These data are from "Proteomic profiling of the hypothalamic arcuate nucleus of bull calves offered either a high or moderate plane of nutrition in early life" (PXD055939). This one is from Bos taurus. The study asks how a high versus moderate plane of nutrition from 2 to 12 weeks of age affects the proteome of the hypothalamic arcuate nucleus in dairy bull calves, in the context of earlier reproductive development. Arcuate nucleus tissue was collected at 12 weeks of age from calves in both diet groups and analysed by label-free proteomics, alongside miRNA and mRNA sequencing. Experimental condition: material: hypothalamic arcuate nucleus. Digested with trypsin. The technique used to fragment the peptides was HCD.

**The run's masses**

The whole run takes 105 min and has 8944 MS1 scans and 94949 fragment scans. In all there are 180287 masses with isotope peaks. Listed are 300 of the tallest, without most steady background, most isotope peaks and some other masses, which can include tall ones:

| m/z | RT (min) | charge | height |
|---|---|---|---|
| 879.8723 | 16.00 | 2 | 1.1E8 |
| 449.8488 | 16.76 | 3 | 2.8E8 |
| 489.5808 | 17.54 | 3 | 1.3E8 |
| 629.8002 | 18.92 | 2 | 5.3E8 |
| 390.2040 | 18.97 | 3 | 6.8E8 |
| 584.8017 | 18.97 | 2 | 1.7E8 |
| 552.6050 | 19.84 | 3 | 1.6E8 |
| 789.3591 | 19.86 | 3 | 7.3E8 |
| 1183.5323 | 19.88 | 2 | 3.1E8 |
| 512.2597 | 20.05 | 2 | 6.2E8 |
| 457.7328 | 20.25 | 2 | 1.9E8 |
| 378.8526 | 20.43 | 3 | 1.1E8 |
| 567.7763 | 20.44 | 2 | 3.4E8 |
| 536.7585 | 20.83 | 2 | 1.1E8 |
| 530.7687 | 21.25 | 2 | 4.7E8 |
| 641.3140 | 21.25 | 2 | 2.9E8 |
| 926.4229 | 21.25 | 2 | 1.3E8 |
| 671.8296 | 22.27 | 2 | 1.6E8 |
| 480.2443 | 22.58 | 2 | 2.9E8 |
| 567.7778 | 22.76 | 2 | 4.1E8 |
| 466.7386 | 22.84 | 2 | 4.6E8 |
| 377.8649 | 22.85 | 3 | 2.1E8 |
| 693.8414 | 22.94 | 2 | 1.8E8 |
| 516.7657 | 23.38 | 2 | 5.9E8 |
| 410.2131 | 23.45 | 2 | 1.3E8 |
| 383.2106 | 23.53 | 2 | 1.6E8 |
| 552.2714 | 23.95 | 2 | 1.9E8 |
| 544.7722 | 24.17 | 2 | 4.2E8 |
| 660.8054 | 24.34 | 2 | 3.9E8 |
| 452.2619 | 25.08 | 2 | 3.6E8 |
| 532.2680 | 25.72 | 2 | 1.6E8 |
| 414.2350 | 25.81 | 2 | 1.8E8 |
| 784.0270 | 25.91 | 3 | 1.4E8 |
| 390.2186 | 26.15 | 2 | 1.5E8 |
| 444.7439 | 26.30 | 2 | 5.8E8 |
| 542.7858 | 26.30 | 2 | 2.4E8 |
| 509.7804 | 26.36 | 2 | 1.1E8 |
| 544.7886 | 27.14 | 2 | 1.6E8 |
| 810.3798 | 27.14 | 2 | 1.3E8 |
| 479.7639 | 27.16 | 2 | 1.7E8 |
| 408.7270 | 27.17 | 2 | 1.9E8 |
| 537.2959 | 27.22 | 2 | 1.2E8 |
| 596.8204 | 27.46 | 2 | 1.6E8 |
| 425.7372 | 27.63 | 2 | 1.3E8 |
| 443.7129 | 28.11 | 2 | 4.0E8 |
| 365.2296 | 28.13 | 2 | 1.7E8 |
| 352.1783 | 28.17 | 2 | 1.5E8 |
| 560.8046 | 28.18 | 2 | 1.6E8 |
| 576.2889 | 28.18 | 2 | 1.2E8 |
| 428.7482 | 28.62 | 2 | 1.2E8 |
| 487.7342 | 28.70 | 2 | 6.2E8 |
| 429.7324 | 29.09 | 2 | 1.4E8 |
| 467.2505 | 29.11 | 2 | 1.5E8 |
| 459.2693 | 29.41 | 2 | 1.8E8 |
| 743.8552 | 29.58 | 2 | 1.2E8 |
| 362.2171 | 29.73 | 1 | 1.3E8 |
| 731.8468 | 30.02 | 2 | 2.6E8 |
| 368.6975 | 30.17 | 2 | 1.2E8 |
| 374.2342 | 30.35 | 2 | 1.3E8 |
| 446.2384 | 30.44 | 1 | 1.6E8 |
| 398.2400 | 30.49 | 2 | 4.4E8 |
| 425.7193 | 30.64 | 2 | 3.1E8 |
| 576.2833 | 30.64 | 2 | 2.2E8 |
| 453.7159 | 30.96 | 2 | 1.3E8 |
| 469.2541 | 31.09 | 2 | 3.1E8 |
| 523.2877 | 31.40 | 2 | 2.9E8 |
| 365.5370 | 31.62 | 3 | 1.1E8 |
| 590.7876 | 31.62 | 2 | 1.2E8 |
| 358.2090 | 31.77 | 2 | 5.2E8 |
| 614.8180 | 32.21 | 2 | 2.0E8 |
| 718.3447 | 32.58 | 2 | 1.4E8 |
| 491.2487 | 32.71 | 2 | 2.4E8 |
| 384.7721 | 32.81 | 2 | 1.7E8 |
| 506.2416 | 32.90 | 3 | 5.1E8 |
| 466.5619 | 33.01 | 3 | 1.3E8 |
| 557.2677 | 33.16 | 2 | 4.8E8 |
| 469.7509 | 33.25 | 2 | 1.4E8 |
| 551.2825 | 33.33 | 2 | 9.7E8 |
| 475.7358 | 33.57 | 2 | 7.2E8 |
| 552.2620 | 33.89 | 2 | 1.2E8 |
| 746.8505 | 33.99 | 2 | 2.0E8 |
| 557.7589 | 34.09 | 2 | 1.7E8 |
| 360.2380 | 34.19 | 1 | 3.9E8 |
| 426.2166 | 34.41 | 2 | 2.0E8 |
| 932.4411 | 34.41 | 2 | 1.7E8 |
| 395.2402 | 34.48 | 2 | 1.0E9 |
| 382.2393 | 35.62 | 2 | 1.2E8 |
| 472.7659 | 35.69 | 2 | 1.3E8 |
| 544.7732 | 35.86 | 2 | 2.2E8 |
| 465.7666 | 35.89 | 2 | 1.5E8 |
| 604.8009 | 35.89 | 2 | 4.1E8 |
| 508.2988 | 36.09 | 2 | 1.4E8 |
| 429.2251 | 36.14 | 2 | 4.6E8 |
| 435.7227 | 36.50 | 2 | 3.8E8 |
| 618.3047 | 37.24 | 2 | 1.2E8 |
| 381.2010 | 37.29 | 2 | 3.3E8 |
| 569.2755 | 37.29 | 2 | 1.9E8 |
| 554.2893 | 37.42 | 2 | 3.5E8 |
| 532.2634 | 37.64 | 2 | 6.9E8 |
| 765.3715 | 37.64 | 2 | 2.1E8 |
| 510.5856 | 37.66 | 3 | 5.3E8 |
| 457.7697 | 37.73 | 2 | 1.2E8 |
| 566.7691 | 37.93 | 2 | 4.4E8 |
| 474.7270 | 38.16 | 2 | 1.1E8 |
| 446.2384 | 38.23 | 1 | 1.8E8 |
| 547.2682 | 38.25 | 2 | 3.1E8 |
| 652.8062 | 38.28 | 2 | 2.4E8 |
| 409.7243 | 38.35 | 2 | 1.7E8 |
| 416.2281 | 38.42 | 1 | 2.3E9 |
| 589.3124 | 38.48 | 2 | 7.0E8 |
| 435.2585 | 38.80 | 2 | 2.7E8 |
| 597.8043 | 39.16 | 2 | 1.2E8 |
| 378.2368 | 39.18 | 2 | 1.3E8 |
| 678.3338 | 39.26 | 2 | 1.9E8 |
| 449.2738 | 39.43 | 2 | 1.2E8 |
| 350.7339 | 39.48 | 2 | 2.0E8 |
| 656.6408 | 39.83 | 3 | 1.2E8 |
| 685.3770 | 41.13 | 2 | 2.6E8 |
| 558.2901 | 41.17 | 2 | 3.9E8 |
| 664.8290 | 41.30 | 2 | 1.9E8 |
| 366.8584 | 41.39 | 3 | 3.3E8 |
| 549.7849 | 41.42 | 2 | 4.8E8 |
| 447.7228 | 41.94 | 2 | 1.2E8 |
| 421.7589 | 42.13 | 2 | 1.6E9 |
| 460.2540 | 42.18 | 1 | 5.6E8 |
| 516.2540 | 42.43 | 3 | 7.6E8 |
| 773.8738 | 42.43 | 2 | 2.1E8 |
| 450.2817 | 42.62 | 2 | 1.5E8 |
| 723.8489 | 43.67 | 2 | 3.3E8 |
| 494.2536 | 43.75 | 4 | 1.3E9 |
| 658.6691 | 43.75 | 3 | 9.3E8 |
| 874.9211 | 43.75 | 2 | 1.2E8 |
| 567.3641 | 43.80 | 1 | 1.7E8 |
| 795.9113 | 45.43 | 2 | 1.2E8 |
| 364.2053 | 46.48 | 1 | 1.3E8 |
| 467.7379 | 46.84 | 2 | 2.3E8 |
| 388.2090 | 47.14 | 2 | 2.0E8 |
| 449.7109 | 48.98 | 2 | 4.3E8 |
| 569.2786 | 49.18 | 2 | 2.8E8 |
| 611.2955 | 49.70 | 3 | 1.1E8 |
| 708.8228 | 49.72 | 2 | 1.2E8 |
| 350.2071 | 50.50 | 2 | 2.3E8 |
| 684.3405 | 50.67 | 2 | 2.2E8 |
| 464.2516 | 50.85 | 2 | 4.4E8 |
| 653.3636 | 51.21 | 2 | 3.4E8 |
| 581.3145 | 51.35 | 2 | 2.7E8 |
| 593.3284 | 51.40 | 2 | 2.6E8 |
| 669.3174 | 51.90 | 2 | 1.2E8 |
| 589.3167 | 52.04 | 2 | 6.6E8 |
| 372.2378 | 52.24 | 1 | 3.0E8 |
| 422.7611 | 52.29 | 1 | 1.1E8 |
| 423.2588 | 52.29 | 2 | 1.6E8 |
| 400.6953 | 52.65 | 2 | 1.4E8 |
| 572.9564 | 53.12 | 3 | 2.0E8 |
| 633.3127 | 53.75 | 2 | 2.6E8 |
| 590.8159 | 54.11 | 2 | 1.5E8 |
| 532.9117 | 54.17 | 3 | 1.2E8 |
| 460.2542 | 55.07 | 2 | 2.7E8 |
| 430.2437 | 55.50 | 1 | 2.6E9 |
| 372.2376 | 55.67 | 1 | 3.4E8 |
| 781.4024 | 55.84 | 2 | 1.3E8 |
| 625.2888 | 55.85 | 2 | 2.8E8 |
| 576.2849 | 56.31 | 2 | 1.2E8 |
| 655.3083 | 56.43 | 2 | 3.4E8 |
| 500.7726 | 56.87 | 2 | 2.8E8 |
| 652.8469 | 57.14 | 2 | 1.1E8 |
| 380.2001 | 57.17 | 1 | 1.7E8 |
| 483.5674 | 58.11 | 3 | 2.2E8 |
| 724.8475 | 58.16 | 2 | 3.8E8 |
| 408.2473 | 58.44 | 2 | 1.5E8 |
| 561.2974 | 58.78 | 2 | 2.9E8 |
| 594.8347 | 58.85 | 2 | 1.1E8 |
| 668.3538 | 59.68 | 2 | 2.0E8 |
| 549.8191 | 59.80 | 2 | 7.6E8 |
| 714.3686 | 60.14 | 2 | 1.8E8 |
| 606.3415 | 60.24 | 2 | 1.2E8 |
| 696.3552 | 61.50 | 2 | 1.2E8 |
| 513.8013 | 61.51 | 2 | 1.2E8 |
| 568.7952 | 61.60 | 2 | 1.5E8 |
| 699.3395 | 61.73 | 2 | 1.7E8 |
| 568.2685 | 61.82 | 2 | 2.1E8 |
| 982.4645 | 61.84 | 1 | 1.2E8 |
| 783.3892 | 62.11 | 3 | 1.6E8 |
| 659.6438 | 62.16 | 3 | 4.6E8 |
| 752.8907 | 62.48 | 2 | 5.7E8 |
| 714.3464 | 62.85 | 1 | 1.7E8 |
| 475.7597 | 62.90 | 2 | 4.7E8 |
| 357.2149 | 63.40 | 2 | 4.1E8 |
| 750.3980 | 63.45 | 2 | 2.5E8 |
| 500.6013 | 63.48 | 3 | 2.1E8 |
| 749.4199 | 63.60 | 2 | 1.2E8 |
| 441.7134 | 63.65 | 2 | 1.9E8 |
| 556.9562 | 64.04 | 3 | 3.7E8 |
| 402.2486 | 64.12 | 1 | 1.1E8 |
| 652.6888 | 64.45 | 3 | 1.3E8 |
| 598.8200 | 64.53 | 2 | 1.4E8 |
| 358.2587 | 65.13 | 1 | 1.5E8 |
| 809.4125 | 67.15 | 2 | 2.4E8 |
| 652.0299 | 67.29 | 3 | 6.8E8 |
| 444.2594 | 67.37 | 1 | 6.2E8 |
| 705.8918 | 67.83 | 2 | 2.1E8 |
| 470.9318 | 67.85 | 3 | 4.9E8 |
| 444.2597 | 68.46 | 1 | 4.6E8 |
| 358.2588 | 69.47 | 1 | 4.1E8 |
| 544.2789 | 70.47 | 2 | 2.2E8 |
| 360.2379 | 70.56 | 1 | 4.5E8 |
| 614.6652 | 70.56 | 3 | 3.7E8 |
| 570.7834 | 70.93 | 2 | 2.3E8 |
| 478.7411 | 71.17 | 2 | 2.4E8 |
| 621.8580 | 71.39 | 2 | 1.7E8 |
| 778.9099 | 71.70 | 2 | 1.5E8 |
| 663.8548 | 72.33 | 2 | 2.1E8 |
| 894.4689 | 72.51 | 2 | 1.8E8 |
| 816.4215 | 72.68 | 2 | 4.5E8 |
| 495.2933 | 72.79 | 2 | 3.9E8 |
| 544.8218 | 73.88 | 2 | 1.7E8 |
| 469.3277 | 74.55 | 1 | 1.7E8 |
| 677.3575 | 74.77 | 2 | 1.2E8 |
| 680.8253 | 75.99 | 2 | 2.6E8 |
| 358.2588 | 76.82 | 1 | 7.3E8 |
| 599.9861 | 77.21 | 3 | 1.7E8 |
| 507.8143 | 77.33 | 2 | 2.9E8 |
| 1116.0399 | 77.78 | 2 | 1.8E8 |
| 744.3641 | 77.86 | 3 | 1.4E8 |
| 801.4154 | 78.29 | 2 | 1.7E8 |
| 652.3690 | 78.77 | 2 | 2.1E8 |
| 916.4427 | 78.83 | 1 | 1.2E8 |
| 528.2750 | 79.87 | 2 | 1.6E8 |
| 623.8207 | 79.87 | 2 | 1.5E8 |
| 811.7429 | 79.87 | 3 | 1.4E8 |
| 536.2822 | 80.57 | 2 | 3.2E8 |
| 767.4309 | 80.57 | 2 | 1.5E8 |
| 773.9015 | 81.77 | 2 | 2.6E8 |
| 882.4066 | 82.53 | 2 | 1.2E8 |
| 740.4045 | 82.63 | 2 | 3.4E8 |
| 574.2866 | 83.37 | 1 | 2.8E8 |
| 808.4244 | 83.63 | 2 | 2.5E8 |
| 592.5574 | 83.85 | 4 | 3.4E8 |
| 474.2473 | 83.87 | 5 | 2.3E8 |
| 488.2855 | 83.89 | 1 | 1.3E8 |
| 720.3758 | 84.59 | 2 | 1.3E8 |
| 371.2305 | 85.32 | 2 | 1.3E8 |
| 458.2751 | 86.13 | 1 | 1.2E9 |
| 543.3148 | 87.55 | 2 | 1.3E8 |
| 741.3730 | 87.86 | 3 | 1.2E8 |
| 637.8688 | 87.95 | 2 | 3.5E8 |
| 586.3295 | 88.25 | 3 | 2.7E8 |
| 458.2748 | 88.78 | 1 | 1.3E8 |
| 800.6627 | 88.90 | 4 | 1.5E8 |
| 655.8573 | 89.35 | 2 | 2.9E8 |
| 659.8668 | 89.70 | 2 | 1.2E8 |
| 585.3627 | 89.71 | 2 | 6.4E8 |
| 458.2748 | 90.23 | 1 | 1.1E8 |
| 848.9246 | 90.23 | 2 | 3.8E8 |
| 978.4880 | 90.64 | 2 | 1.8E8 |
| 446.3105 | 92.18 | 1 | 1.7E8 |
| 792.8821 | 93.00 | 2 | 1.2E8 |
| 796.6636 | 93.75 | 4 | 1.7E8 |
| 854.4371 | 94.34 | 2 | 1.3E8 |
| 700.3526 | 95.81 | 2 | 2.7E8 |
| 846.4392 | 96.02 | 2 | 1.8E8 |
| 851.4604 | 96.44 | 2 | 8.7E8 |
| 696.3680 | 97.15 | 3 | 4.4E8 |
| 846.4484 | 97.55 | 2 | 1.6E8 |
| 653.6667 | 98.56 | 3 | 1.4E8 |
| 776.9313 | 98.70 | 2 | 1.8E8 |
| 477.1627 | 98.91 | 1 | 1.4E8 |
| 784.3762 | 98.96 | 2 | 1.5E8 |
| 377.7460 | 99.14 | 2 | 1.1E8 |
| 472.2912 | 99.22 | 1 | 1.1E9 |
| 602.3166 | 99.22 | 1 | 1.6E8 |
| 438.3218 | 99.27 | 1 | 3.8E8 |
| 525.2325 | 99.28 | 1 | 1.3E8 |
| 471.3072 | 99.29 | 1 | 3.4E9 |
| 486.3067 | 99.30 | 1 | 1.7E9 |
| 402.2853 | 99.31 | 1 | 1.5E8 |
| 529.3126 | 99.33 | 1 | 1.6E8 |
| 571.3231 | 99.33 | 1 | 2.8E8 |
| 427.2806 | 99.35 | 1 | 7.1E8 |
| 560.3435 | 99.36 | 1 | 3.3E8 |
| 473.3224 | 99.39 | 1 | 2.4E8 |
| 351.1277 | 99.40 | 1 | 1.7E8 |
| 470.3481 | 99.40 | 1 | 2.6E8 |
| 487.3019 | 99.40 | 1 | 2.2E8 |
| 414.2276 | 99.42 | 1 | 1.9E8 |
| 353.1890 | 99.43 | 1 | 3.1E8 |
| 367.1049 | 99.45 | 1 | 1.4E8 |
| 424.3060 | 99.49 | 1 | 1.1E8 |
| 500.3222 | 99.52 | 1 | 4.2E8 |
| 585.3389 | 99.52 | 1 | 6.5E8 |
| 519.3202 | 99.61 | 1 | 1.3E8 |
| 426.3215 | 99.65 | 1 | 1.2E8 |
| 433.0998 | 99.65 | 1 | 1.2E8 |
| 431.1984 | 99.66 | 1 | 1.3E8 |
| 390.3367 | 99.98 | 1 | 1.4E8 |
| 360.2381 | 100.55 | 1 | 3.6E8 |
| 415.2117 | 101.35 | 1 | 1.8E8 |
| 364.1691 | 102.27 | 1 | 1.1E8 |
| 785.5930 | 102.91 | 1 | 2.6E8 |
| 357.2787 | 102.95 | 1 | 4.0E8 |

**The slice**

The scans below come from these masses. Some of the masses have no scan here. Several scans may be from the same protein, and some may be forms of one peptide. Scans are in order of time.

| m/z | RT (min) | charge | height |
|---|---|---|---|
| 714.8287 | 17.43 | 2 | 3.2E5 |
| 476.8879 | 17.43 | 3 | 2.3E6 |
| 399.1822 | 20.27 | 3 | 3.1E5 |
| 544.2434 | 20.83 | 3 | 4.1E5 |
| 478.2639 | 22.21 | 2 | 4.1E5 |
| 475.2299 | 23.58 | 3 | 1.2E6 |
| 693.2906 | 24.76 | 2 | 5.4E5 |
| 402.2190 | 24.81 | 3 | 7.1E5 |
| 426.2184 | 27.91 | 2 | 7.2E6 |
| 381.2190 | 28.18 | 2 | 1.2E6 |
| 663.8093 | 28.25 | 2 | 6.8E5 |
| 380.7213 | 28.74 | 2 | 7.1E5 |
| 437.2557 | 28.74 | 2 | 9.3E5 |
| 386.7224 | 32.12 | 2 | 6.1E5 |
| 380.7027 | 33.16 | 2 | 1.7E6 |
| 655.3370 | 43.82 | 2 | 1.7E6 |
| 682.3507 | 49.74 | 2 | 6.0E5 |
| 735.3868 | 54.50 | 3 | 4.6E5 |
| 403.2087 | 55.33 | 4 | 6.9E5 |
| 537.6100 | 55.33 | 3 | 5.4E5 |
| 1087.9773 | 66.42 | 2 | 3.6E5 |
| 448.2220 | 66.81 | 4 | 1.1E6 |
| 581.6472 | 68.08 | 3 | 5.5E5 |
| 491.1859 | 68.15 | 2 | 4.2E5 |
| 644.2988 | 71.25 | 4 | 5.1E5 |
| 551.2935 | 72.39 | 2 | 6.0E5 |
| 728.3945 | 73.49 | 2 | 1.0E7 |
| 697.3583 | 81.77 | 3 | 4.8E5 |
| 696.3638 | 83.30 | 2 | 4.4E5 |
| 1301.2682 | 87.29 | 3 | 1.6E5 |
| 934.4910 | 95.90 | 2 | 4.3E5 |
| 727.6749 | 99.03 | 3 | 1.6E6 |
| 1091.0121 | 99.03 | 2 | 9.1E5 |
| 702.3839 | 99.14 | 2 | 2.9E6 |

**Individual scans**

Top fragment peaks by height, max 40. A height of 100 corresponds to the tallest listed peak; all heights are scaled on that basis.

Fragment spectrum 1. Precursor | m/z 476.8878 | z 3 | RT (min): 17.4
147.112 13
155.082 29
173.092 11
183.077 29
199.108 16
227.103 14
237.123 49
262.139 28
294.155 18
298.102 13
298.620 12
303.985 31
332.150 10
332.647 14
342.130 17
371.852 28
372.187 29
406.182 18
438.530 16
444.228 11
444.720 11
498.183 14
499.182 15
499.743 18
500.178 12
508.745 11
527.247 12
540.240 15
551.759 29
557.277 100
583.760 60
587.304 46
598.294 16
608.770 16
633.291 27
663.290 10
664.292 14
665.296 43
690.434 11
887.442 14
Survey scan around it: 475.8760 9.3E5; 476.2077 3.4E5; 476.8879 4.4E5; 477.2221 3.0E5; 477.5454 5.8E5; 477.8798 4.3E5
Possible sequences:
#1 EADPEDGKPVEDK [99%]
Peak annotations: 147.11 is y1 | 173.09 is a2 | 183.08 is b2-H2O | 262.14 is y2 | 294.16 is y5++ | 298.10 is b3-H2O | 342.13 is internal-DPE | 371.85 is y10+++ | 372.19 is y10+++ iso1 | 444.23 is y8++ | 499.74 is y9-H2O++ | 508.75 is y9++ | 527.25 is internal-PEDGK | 557.28 is y10++ | 587.30 is y5 | 887.44 is y8

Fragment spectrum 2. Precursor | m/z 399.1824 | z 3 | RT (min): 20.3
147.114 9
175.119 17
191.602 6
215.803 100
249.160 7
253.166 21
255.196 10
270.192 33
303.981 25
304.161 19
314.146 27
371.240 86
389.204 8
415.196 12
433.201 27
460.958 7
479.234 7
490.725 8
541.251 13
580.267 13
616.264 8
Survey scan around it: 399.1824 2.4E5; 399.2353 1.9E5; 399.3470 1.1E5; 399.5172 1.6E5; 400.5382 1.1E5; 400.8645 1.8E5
Possible sequences:
#1 NTRDEFEER [99%]
Peak annotations: 175.12 is y1 | 304.16 is y2 | 415.20 is y3-H2O | 433.20 is y3 | 490.73 is y7++ | 541.25 is y8++ | 580.27 is y4 | 616.26 is b5

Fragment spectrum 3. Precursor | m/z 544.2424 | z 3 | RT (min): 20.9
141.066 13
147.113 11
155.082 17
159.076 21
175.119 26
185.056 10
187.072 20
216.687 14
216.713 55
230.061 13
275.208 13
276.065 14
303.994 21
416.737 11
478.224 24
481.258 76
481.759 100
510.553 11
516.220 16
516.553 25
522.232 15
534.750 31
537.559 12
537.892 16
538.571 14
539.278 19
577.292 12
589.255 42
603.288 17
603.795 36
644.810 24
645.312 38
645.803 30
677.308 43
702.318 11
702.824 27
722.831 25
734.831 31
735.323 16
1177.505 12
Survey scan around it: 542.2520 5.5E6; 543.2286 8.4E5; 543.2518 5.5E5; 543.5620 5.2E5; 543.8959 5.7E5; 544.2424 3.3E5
Possible sequences:
#1 GEGPIGAEDDNEGDKK [90%]
Peak annotations: 147.11 is y1 | 159.08 is a2 | 187.07 is b2 | 275.21 is y2 | 516.22 is y9-H2O++ | 538.57 is p-NH3+++ | 589.26 is y11++ | 645.80 is y12++ | 722.83 is y14++ | 1177.51 is y11

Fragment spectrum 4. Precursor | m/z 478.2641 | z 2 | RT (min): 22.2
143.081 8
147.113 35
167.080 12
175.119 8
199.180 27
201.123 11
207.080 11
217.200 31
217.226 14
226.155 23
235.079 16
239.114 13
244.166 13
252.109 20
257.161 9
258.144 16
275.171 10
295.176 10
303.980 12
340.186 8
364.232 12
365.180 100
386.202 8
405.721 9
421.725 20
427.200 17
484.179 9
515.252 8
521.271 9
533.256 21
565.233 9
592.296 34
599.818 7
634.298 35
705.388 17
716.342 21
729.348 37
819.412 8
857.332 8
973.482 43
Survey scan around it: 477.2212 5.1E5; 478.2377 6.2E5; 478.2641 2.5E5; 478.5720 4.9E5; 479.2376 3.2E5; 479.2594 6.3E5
Possible sequences:
#1 HILSDKDK [60%]
Peak annotations: 147.11 is y1 | 364.23 is b3 | 592.30 is y5 | 705.39 is y6

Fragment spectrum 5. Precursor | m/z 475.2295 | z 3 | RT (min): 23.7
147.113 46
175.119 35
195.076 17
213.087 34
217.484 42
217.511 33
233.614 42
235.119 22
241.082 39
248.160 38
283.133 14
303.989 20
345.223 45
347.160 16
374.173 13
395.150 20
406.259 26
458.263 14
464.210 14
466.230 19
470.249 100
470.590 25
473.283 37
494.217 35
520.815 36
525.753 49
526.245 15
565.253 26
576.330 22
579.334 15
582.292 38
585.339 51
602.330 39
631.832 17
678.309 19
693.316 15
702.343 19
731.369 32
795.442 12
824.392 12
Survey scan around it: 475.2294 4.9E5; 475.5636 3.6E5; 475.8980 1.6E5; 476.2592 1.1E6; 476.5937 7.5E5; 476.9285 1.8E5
Possible sequences:
#1 PHC[Carbamidomethyl]VAQEEQGLR [99%]
Peak annotations: 175.12 is y1 | 235.12 is b2 | 283.13 is b5++ | 345.22 is y3 | 347.16 is b6++ | 395.15 is b3 | 473.28 is y4 | 494.22 is b4 | 565.25 is b5 | 602.33 is y5 | 693.32 is b6 | 731.37 is y6

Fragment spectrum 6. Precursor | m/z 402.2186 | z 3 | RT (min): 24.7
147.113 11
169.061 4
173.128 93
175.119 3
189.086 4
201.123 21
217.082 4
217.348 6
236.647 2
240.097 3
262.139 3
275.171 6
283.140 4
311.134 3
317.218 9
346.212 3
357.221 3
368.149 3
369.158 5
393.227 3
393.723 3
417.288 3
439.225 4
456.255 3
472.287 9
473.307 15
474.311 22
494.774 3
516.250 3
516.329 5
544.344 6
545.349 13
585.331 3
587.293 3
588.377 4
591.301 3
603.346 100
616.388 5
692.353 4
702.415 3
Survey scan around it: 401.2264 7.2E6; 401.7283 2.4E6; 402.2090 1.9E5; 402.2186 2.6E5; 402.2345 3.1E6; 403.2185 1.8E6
Possible sequences:
#1 STETELQVAVK [90%]
Peak annotations: 147.11 is y1 | 189.09 is b2 | 317.22 is y3 | 544.34 is y5

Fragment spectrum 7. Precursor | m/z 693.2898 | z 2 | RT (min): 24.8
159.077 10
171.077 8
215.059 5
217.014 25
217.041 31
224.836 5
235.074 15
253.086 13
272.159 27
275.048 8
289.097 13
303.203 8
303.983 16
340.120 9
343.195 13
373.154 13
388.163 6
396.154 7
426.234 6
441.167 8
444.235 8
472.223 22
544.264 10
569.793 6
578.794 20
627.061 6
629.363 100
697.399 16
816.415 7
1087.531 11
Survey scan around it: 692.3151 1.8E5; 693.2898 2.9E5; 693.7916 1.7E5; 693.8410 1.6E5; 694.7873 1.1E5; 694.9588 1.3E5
Possible sequences:
#1 SALATEDQETSM[Oxidation]S [99%]
Peak annotations: 159.08 is b2 | 235.07 is y2-H2O | 253.09 is y2 | 272.16 is b3 | 340.12 is y3 | 343.20 is b4 | 426.23 is b5-H2O | 441.17 is y4

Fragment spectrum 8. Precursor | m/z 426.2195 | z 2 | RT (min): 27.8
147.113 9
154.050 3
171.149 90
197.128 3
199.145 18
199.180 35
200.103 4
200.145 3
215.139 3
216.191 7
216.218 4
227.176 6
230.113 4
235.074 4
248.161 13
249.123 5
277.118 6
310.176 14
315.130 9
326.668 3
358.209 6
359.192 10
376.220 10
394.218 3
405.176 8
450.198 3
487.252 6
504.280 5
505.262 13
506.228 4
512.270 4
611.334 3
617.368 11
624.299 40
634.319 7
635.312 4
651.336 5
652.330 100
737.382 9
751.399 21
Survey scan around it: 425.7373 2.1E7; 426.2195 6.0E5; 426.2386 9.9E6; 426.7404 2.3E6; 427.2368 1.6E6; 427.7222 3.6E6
Possible sequences: none found

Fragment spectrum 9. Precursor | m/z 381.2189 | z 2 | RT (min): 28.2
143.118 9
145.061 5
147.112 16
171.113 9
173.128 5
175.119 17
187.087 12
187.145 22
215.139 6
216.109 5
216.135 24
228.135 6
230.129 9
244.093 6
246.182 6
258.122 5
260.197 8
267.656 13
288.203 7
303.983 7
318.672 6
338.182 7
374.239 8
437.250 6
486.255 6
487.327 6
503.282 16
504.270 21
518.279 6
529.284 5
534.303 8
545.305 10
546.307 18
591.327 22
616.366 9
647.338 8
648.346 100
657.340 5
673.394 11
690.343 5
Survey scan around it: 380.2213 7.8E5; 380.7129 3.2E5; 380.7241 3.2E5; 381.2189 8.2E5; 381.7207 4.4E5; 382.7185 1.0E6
Possible sequences:
#1 IGGPVYR [99%]
Peak annotations: 143.12 is a2 | 171.11 is b2 | 175.12 is y1 | 228.14 is b3 | 267.66 is y4++ | 338.18 is y2 | 437.25 is y3 | 534.30 is y4 | 591.33 is y5 | 648.35 is y6

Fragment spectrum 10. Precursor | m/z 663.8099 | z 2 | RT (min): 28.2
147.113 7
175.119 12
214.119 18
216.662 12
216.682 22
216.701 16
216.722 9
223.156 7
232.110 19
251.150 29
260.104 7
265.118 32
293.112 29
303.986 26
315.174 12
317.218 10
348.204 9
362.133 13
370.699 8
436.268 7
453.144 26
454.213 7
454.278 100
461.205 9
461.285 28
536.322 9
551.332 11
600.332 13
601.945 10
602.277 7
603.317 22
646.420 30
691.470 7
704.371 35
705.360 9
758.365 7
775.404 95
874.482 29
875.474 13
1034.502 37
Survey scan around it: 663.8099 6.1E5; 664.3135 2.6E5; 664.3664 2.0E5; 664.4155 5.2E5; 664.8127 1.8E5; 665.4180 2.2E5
Possible sequences:
#1 YEC[Carbamidomethyl]VATNSAGVR [99%]
Peak annotations: 175.12 is y1 | 232.11 is internal-C[Carbamidomethyl]V-CO | 260.10 is internal-C[Carbamidomethyl]V | 265.12 is a2 | 293.11 is b2 | 453.14 is b3 | 603.32 is y6 | 704.37 is y7 | 758.37 is y8-NH3 | 775.40 is y8 | 874.48 is y9 | 1034.50 is y10

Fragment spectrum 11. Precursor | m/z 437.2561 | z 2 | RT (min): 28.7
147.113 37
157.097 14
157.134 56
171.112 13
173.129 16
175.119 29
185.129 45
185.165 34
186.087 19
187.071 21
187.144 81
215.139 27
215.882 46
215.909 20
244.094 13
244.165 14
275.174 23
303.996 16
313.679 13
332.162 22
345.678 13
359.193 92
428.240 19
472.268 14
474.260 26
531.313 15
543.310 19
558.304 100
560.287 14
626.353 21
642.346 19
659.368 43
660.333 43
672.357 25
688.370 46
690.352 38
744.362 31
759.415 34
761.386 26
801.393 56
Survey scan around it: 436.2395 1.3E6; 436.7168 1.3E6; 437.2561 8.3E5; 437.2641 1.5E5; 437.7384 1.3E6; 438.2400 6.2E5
Possible sequences:
#1 TLQSISPK [99%]
Peak annotations: 147.11 is y1 | 187.14 is a2 | 215.14 is b2 | 244.17 is y2 | 531.31 is y5 | 543.31 is b5 | 642.35 is y6-NH3 | 659.37 is y6
Apparently also in the isolation window: LAM[Oxidation]AIPDK, 2+, precursor 437.74. Ions: 185.13 is b2 | 332.16 is b3 | 359.19 is y3 | 690.35 is y6 | 761.39 is y7

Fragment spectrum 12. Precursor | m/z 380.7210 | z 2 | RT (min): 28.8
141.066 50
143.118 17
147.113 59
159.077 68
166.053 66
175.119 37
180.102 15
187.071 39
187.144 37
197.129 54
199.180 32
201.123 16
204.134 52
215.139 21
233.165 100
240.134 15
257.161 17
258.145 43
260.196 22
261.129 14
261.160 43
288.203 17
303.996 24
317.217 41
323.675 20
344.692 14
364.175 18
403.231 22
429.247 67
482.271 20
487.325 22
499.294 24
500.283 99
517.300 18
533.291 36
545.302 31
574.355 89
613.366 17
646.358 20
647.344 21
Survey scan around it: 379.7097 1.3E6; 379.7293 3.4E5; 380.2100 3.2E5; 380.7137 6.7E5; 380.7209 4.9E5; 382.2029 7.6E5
Possible sequences:
#1 FLAPGQK [99%]
Peak annotations: 147.11 is y1 | 233.17 is a2 | 257.16 is y2-H2O | 258.15 is y2-NH3 | 261.16 is b2 | 429.25 is b4 | 500.28 is y5 | 613.37 is y6

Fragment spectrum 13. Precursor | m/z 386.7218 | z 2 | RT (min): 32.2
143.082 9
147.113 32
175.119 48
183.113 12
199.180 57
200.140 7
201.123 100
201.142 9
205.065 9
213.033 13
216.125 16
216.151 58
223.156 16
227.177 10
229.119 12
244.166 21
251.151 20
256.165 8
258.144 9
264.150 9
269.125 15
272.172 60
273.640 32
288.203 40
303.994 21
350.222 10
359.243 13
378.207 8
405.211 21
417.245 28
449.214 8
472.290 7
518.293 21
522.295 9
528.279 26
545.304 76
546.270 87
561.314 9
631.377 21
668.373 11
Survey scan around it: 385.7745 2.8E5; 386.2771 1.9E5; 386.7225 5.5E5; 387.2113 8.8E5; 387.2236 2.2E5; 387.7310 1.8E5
Possible sequences: unidentified

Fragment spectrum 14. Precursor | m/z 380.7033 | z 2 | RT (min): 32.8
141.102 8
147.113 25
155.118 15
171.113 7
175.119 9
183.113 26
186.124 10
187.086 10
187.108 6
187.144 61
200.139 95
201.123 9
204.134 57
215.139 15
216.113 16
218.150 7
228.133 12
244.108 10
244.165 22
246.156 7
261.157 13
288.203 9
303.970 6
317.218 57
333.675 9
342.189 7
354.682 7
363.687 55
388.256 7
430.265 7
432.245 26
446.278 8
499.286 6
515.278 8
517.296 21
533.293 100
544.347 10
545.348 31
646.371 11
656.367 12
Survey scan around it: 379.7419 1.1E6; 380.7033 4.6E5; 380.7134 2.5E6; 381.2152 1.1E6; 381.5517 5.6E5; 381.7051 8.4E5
Possible sequences:
#1 GWEAVAK [99%]
Peak annotations: 147.11 is y1 | 200.14 is y2-H2O | 201.12 is y2-NH3 | 216.11 is a2 | 218.15 is y2 | 244.11 is b2 | 317.22 is y3 | 388.26 is y4 | 499.29 is y5-H2O | 517.30 is y5

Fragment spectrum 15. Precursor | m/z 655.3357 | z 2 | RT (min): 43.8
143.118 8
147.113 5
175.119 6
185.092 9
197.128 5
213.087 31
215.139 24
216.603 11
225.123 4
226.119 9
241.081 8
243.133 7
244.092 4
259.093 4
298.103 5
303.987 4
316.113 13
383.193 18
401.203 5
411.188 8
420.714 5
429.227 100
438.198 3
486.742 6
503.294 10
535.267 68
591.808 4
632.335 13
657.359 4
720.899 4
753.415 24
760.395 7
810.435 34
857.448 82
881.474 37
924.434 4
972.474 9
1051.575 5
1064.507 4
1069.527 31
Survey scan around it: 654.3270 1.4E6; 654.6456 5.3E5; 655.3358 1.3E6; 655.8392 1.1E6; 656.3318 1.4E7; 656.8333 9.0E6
Possible sequences:
#1 EEGIAGPPPDSLK [99%]
Peak annotations: 147.11 is y1 | 226.12 is internal-AGP | 241.08 is b2-H2O | 259.09 is b2 | 298.10 is b3-H2O | 316.11 is b3 | 411.19 is b4-H2O | 753.42 is y7 | 810.44 is y8 | 881.47 is y9 | 1051.58 is y11

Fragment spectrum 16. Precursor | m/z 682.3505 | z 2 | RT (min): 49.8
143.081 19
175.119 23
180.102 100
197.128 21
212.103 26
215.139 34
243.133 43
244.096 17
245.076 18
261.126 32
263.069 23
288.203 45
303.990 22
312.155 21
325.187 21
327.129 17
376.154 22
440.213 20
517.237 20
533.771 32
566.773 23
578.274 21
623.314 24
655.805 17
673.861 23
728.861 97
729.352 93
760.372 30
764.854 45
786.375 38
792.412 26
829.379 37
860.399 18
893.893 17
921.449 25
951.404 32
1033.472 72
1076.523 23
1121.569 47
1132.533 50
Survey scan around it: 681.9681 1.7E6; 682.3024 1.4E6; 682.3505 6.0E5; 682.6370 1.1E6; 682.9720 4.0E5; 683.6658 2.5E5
Possible sequences:
#1 LESLETLSSEQK [90%]
Peak annotations: 215.14 is a2 | 243.13 is b2 | 312.16 is b3-H2O | 578.27 is y5 | 792.41 is y7 | 921.45 is y8 | 1121.57 is y10

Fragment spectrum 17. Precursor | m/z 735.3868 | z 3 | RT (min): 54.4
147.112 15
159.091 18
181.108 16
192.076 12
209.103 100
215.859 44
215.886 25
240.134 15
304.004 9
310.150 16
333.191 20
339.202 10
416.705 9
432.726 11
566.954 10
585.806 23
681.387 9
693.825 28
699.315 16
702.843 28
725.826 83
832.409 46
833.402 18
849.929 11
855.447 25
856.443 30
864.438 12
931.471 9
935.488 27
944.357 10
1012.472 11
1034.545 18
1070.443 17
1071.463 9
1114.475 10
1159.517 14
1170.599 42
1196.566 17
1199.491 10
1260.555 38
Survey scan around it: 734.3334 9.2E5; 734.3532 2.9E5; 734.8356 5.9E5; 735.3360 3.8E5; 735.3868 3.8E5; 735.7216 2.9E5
Possible sequences:
#1 IPEEQPVAAVPAAVPDEESKK [90%]
Peak annotations: 147.11 is y1 | 240.13 is internal-PAA | 339.20 is internal-PVAA | 416.71 is y7++ | 585.81 is y11++ | 832.41 is y7 | 864.44 is b8 | 931.47 is y8 | 935.49 is b9 | 1034.55 is b10 | 1170.60 is y11

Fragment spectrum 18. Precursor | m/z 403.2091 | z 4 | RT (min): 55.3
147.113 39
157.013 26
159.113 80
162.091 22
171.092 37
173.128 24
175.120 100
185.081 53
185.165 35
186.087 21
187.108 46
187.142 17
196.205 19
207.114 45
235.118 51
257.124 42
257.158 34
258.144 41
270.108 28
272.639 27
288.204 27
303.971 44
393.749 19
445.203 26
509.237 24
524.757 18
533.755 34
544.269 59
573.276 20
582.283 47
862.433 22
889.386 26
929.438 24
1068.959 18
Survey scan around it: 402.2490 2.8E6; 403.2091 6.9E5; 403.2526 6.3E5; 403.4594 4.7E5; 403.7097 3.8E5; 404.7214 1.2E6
Possible sequences:
#1 FSVLPHTFHPGDQK [90%]
Peak annotations: 147.11 is y1 | 207.11 is a2 | 257.16 is y2-H2O | 258.14 is y2-NH3 | 270.11 is internal-PGD | 272.64 is y5++ | 524.76 is y9-H2O++ | 533.76 is y9++ | 544.27 is y5 | 573.28 is y10-H2O++ | 582.28 is y10++ | 929.44 is y8

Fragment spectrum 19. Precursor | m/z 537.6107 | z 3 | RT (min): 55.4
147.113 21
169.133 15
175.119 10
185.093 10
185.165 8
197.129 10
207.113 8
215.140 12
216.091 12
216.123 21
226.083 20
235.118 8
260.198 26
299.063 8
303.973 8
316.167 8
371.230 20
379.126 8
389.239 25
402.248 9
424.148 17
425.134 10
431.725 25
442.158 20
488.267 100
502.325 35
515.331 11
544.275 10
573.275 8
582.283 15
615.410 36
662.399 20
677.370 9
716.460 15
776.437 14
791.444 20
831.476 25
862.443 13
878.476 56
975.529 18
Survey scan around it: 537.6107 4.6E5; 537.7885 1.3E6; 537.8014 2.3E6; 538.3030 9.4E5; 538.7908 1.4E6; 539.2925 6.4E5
Possible sequences:
#1 FSVLPHTFHPGDQK via the M+1 peak [50%]
Peak annotations: 147.11 is y1 | 207.11 is a2 | 316.17 is b3-H2O | 544.28 is y5 | 573.28 is y10-H2O++ | 582.28 is y10++

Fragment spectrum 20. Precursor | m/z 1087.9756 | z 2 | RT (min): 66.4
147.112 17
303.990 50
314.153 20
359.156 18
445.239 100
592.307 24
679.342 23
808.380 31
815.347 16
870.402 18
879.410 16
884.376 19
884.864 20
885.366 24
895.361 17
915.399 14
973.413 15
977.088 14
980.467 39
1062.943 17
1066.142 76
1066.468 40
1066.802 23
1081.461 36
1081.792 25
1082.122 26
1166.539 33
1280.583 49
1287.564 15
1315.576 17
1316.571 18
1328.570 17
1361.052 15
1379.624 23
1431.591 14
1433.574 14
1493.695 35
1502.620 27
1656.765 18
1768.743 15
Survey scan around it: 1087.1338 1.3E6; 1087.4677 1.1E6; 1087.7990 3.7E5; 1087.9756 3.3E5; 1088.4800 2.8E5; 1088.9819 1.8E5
Possible sequences:
#1 TEQC[Carbamidomethyl]YNVNWTAESFPSNK [99%]
Peak annotations: 147.11 is y1 | 359.16 is b3 | 445.24 is y4 | 592.31 is y5 | 679.34 is y6 | 808.38 is y7 | 879.41 is y8 | 895.36 is b7 | 980.47 is y9 | 1166.54 is y10 | 1280.58 is y11 | 1493.70 is y13 | 1656.77 is y14

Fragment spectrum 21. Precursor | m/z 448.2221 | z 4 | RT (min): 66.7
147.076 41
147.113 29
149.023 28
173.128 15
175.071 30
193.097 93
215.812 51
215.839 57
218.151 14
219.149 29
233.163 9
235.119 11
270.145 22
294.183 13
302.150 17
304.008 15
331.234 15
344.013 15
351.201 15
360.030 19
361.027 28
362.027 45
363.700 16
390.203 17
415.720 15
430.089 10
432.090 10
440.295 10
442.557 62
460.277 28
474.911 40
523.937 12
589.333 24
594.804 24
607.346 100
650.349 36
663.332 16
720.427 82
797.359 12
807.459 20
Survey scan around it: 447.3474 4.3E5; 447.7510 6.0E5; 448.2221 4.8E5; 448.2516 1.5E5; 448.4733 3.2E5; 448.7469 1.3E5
Possible sequences: unassigned
Several fragments fit a peptide of similar m/z: SSLFELAK, 2+, precursor 447.75. Ions: 147.11 is y1 | 175.07 is b2 | 218.15 is y2 | 331.23 is y3 | 460.28 is y4 | 607.35 is y5 | 720.43 is y6 | 807.46 is y7

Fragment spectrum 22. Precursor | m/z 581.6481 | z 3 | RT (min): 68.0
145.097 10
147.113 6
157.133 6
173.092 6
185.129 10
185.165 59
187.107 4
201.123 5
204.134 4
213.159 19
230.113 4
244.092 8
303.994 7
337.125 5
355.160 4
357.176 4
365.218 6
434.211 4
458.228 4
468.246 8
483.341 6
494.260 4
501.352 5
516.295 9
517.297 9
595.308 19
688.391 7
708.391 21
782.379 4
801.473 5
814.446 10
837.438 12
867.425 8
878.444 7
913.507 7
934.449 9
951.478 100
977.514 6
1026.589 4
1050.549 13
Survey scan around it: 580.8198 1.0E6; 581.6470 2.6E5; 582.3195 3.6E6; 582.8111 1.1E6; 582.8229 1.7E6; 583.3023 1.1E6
Possible sequences:
#1 TAGLDTSALVTGLHASTK [90%]
Peak annotations: 145.10 is a2 | 147.11 is y1 | 173.09 is b2 | 230.11 is b3 | 458.23 is b5 | 814.45 is y8 | 913.51 is y9 | 1026.59 is y10

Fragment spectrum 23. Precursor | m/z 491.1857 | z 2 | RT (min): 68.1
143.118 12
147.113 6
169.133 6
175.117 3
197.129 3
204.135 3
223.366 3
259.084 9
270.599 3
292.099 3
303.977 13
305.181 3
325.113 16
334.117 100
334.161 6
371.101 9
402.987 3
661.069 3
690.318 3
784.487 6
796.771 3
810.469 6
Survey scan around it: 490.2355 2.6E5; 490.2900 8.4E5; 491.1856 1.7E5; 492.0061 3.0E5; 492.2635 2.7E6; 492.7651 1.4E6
Possible sequences: unidentified

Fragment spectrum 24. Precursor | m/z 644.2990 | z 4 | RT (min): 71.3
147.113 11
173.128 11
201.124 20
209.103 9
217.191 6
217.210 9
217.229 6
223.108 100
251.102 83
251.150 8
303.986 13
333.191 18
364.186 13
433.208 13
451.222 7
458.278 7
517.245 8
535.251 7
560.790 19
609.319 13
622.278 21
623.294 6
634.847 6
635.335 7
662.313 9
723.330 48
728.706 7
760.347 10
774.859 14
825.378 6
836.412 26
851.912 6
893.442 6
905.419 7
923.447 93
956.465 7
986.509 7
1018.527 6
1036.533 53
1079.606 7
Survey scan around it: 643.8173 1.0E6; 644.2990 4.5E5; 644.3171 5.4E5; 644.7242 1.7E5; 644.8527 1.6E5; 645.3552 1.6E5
Possible sequences:
#1 QASQNFTFTPEWGADLHTEHEK via the M+1 peak [60%]
Peak annotations: 147.11 is y1 | 774.86 is y13++ | 825.38 is y14++ | 893.44 is y7

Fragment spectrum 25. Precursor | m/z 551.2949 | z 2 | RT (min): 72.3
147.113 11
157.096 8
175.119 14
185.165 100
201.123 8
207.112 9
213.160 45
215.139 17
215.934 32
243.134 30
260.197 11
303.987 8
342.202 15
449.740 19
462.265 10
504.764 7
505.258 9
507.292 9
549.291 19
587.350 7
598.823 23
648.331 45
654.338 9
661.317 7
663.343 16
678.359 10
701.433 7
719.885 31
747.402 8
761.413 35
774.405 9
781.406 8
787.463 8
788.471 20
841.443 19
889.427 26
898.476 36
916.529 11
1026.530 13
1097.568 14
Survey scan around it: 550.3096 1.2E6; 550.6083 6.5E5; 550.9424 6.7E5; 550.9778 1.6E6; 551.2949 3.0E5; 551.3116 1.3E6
Possible sequences:
#1 VLDLEDLER [98%]
Peak annotations: 175.12 is y1 | 185.17 is a2 | 213.16 is b2 | 342.20 is internal-LDL | 661.32 is y5 | 774.41 is y6 | 889.43 is y7
Apparently also in the isolation window: LVLEVAQHLGESTVR, 3+, precursor 550.98. Ions: 462.27 is y4 | 648.33 is y6 | 761.41 is y7 | 898.48 is y8 | 1026.53 is y9 | 1097.57 is y10

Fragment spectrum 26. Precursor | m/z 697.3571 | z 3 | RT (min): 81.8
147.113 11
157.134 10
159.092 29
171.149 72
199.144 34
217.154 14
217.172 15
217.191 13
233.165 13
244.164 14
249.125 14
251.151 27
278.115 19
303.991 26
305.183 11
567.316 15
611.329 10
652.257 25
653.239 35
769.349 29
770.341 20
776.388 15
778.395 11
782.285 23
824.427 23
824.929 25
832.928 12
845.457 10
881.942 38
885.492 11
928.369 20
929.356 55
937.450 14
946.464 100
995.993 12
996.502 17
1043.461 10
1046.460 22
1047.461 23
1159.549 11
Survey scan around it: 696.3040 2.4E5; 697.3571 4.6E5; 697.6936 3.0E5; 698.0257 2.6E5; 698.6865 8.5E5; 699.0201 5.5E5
Possible sequences:
#1 VVEDGARLPGEDWVFVSSK [90%]
Peak annotations: 147.11 is y1 | 159.09 is immonium W | 171.15 is a2 | 199.14 is b2 | 567.32 is y5 | 824.43 is y15++ | 824.93 is y15++ iso1 | 881.94 is y16++ | 937.45 is y17-H2O++ | 946.46 is y17++ | 995.99 is y18++ | 996.50 is y18++ iso1

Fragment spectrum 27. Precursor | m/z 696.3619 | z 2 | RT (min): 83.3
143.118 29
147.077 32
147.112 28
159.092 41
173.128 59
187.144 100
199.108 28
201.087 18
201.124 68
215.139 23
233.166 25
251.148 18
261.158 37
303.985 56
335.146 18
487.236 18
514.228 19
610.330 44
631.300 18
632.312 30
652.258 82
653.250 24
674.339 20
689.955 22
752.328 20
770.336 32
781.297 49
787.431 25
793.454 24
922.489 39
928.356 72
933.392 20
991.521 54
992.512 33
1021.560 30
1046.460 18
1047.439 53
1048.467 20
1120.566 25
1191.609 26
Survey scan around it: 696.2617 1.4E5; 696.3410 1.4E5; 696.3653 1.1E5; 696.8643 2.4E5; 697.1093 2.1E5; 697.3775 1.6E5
Possible sequences:
#1 SLAEGFLQEELR [90%]
Peak annotations: 173.13 is a2 | 201.12 is b2 | 674.34 is y5 | 787.43 is y6 | 991.52 is y8 | 1120.57 is y9 | 1191.61 is y10

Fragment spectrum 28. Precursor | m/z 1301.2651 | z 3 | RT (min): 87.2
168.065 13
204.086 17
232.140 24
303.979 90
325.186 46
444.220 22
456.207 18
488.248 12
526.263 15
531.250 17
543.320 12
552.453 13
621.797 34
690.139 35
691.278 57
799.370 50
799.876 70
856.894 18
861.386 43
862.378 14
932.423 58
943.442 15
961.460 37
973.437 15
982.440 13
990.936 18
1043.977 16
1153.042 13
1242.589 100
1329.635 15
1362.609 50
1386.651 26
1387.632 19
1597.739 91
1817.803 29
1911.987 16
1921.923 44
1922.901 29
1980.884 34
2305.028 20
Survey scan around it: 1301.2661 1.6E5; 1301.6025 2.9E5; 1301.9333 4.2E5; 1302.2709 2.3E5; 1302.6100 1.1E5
Possible sequences:
#1 GLAPLHWADDDGNPTEQYPLNPNGSPGGVAGIC[Carbamidomethyl]SPDGR [90%]
Peak annotations: 232.14 is y2 | 325.19 is internal-PLN | 444.22 is y4 | 456.21 is internal-PTEQ | 488.25 is internal-YPLN | 531.25 is y5 | 621.80 is y13++ | 691.28 is y6 | 799.37 is y17++ | 799.88 is y17++ iso1 | 861.39 is y8 | 932.42 is y9 | 961.46 is y20++ | 982.44 is b18-NH3++ | 990.94 is b18++ | 1153.04 is b21++ | 1242.59 is y13 | 1329.64 is y14 | 1362.61 is b13 | 1386.65 is y15 | 1597.74 is y17 | 1817.80 is b17 | 1921.92 is y20 | 1922.90 is y37++ | 1980.88 is b18 | 2305.03 is b21

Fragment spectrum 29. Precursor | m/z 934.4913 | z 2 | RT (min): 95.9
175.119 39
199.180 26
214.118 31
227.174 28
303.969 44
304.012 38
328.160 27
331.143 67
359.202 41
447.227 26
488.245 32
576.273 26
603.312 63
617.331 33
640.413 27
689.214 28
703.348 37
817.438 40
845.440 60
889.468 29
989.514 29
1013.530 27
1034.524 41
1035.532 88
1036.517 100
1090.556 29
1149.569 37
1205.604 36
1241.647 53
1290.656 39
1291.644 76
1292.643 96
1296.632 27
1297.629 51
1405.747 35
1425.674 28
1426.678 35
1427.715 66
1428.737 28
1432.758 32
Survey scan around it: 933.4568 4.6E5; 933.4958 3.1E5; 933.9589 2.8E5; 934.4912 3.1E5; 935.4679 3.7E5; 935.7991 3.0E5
Possible sequences:
#1 NVNLWDLQQLGVEPSR [99%]
Peak annotations: 175.12 is y1 | 214.12 is b2 | 328.16 is b3 | 359.20 is y3 | 488.25 is y4 | 1013.53 is y9 | 1241.65 is y11 | 1427.72 is y12

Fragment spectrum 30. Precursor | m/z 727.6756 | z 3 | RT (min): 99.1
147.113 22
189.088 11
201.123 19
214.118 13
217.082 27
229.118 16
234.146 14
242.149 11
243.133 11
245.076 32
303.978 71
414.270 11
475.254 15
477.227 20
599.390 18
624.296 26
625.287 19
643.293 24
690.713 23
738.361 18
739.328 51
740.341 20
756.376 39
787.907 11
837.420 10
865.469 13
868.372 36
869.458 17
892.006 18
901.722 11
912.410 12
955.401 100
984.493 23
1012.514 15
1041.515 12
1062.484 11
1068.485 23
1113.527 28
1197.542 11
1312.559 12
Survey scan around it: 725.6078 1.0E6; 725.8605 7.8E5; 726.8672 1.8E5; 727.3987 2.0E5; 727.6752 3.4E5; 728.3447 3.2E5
Possible sequences:
#1 PLSESELIDELSEDFDQSK [99%]
Peak annotations: 147.11 is y1 | 189.09 is internal-SE-CO | 201.12 is internal-LS | 217.08 is internal-SE | 229.12 is internal-ID | 234.15 is y2 | 243.13 is internal-EL | 245.08 is internal-DE | 477.23 is y4 | 624.30 is y5 | 625.29 is b6-H2O | 643.29 is b6 | 738.36 is b7-H2O | 739.33 is y6 | 756.38 is b7 | 868.37 is y7 | 869.46 is b8 | 955.40 is y8 | 984.49 is b9 | 1068.49 is y9 | 1113.53 is b10 | 1197.54 is y10 | 1312.56 is y11

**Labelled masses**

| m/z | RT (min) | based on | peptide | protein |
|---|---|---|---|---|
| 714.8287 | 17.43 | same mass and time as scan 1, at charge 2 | EADPEDGKPVEDK | Calpastatin (Q9XSX1) |
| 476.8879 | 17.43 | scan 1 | EADPEDGKPVEDK | Calpastatin (Q9XSX1) |
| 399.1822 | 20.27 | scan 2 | NTRDEFEER | EIF5B |
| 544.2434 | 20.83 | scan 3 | GEGPIGAEDDNEGDKK | EIF5B |
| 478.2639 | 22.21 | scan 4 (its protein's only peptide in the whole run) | HILSDKDK (uncertain) | GPR107, if the peptide is right (rests on one peptide) |
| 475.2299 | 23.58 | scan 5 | PHC[Carbamidomethyl]VAQEEQGLR | PFAS |
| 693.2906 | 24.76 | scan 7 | SALATEDQETSM[Oxidation]S | ATCAY |
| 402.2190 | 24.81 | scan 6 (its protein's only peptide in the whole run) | STETELQVAVK | DAB1 (rests on one peptide) |
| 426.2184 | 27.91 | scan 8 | unlabelled | - |
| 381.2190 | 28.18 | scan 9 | IGGPVYR | PFAS |
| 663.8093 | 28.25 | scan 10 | YEC[Carbamidomethyl]VATNSAGVR | PTPRS |
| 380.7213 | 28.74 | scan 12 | FLAPGQK | NARS2 |
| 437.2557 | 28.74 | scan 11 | TLQSISPK | PTPRS |
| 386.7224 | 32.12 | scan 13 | unlabelled | - |
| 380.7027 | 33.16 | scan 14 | GWEAVAK | SMUG1 |
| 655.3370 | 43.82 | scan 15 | EEGIAGPPPDSLK | Calpastatin (Q9XSX1) |
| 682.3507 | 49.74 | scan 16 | LESLETLSSEQK | WDR35 |
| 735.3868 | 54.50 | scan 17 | IPEEQPVAAVPAAVPDEESKK | TMX2 |
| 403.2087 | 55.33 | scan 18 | FSVLPHTFHPGDQK | PTPRS |
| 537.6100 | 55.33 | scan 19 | FSVLPHTFHPGDQK via the M+1 peak (only a guess) | PTPRS, if the peptide is right |
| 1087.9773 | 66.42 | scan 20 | TEQC[Carbamidomethyl]YNVNWTAESFPSNK | PFAS |
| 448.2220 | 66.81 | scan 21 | unlabelled | - |
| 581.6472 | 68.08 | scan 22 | TAGLDTSALVTGLHASTK | CNTN2 |
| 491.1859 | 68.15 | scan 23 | unlabelled | - |
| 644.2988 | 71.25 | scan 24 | QASQNFTFTPEWGADLHTEHEK via the M+1 peak (uncertain) | NARS2, if the peptide is right |
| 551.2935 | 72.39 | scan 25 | VLDLEDLER | DAAM1 |
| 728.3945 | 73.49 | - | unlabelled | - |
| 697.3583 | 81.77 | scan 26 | VVEDGARLPGEDWVFVSSK | GFUS |
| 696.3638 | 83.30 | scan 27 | SLAEGFLQEELR | SMUG1 |
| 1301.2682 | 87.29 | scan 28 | GLAPLHWADDDGNPTEQYPLNPNGSPGGVAGIC[Carbamidomethyl]SPDGR | PFAS |
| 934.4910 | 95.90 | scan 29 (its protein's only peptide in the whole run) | NVNLWDLQQLGVEPSR | FBXW9 (rests on one peptide) |
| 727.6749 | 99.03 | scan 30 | PLSESELIDELSEDFDQSK | Calpastatin (Q9XSX1) |
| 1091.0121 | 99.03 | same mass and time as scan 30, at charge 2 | PLSESELIDELSEDFDQSK | Calpastatin (Q9XSX1) |
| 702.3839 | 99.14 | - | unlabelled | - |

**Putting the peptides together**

- Scans 1, 15 and 30: 3 peptides of Calpastatin (Q9XSX1). These scans cover residues 282-294, 433-451 and 516-528 of its 786 residues.
- Scans 2 and 3: 2 peptides of Eukaryotic translation initiation factor 5B (EIF5B, F1N6Y7). These scans cover residues 300-315 and 781-789 of its 1223 residues.
- Scans 5, 9, 20 and 28: 4 peptides of Phosphoribosylformylglycinamidine synthase (PFAS, F1N4K1). These scans cover residues 67-84, 481-487, 1054-1065 and 1282-1319 of its 1367 residues.
- Scans 10, 11 and 18: 3 peptides of protein-tyrosine-phosphatase (PTPRS, A0A3Q1MJQ2). These scans cover residues 211-222, 606-613 and 788-801 of its 1523 residues. Scan 19 may belong here too.
- Scans 14 and 27: 2 peptides of Single-strand selective monofunctional uracil DNA glycosylase (SMUG1, Q59I47). These scans cover residues 28-39 and 252-258 of its 272 residues.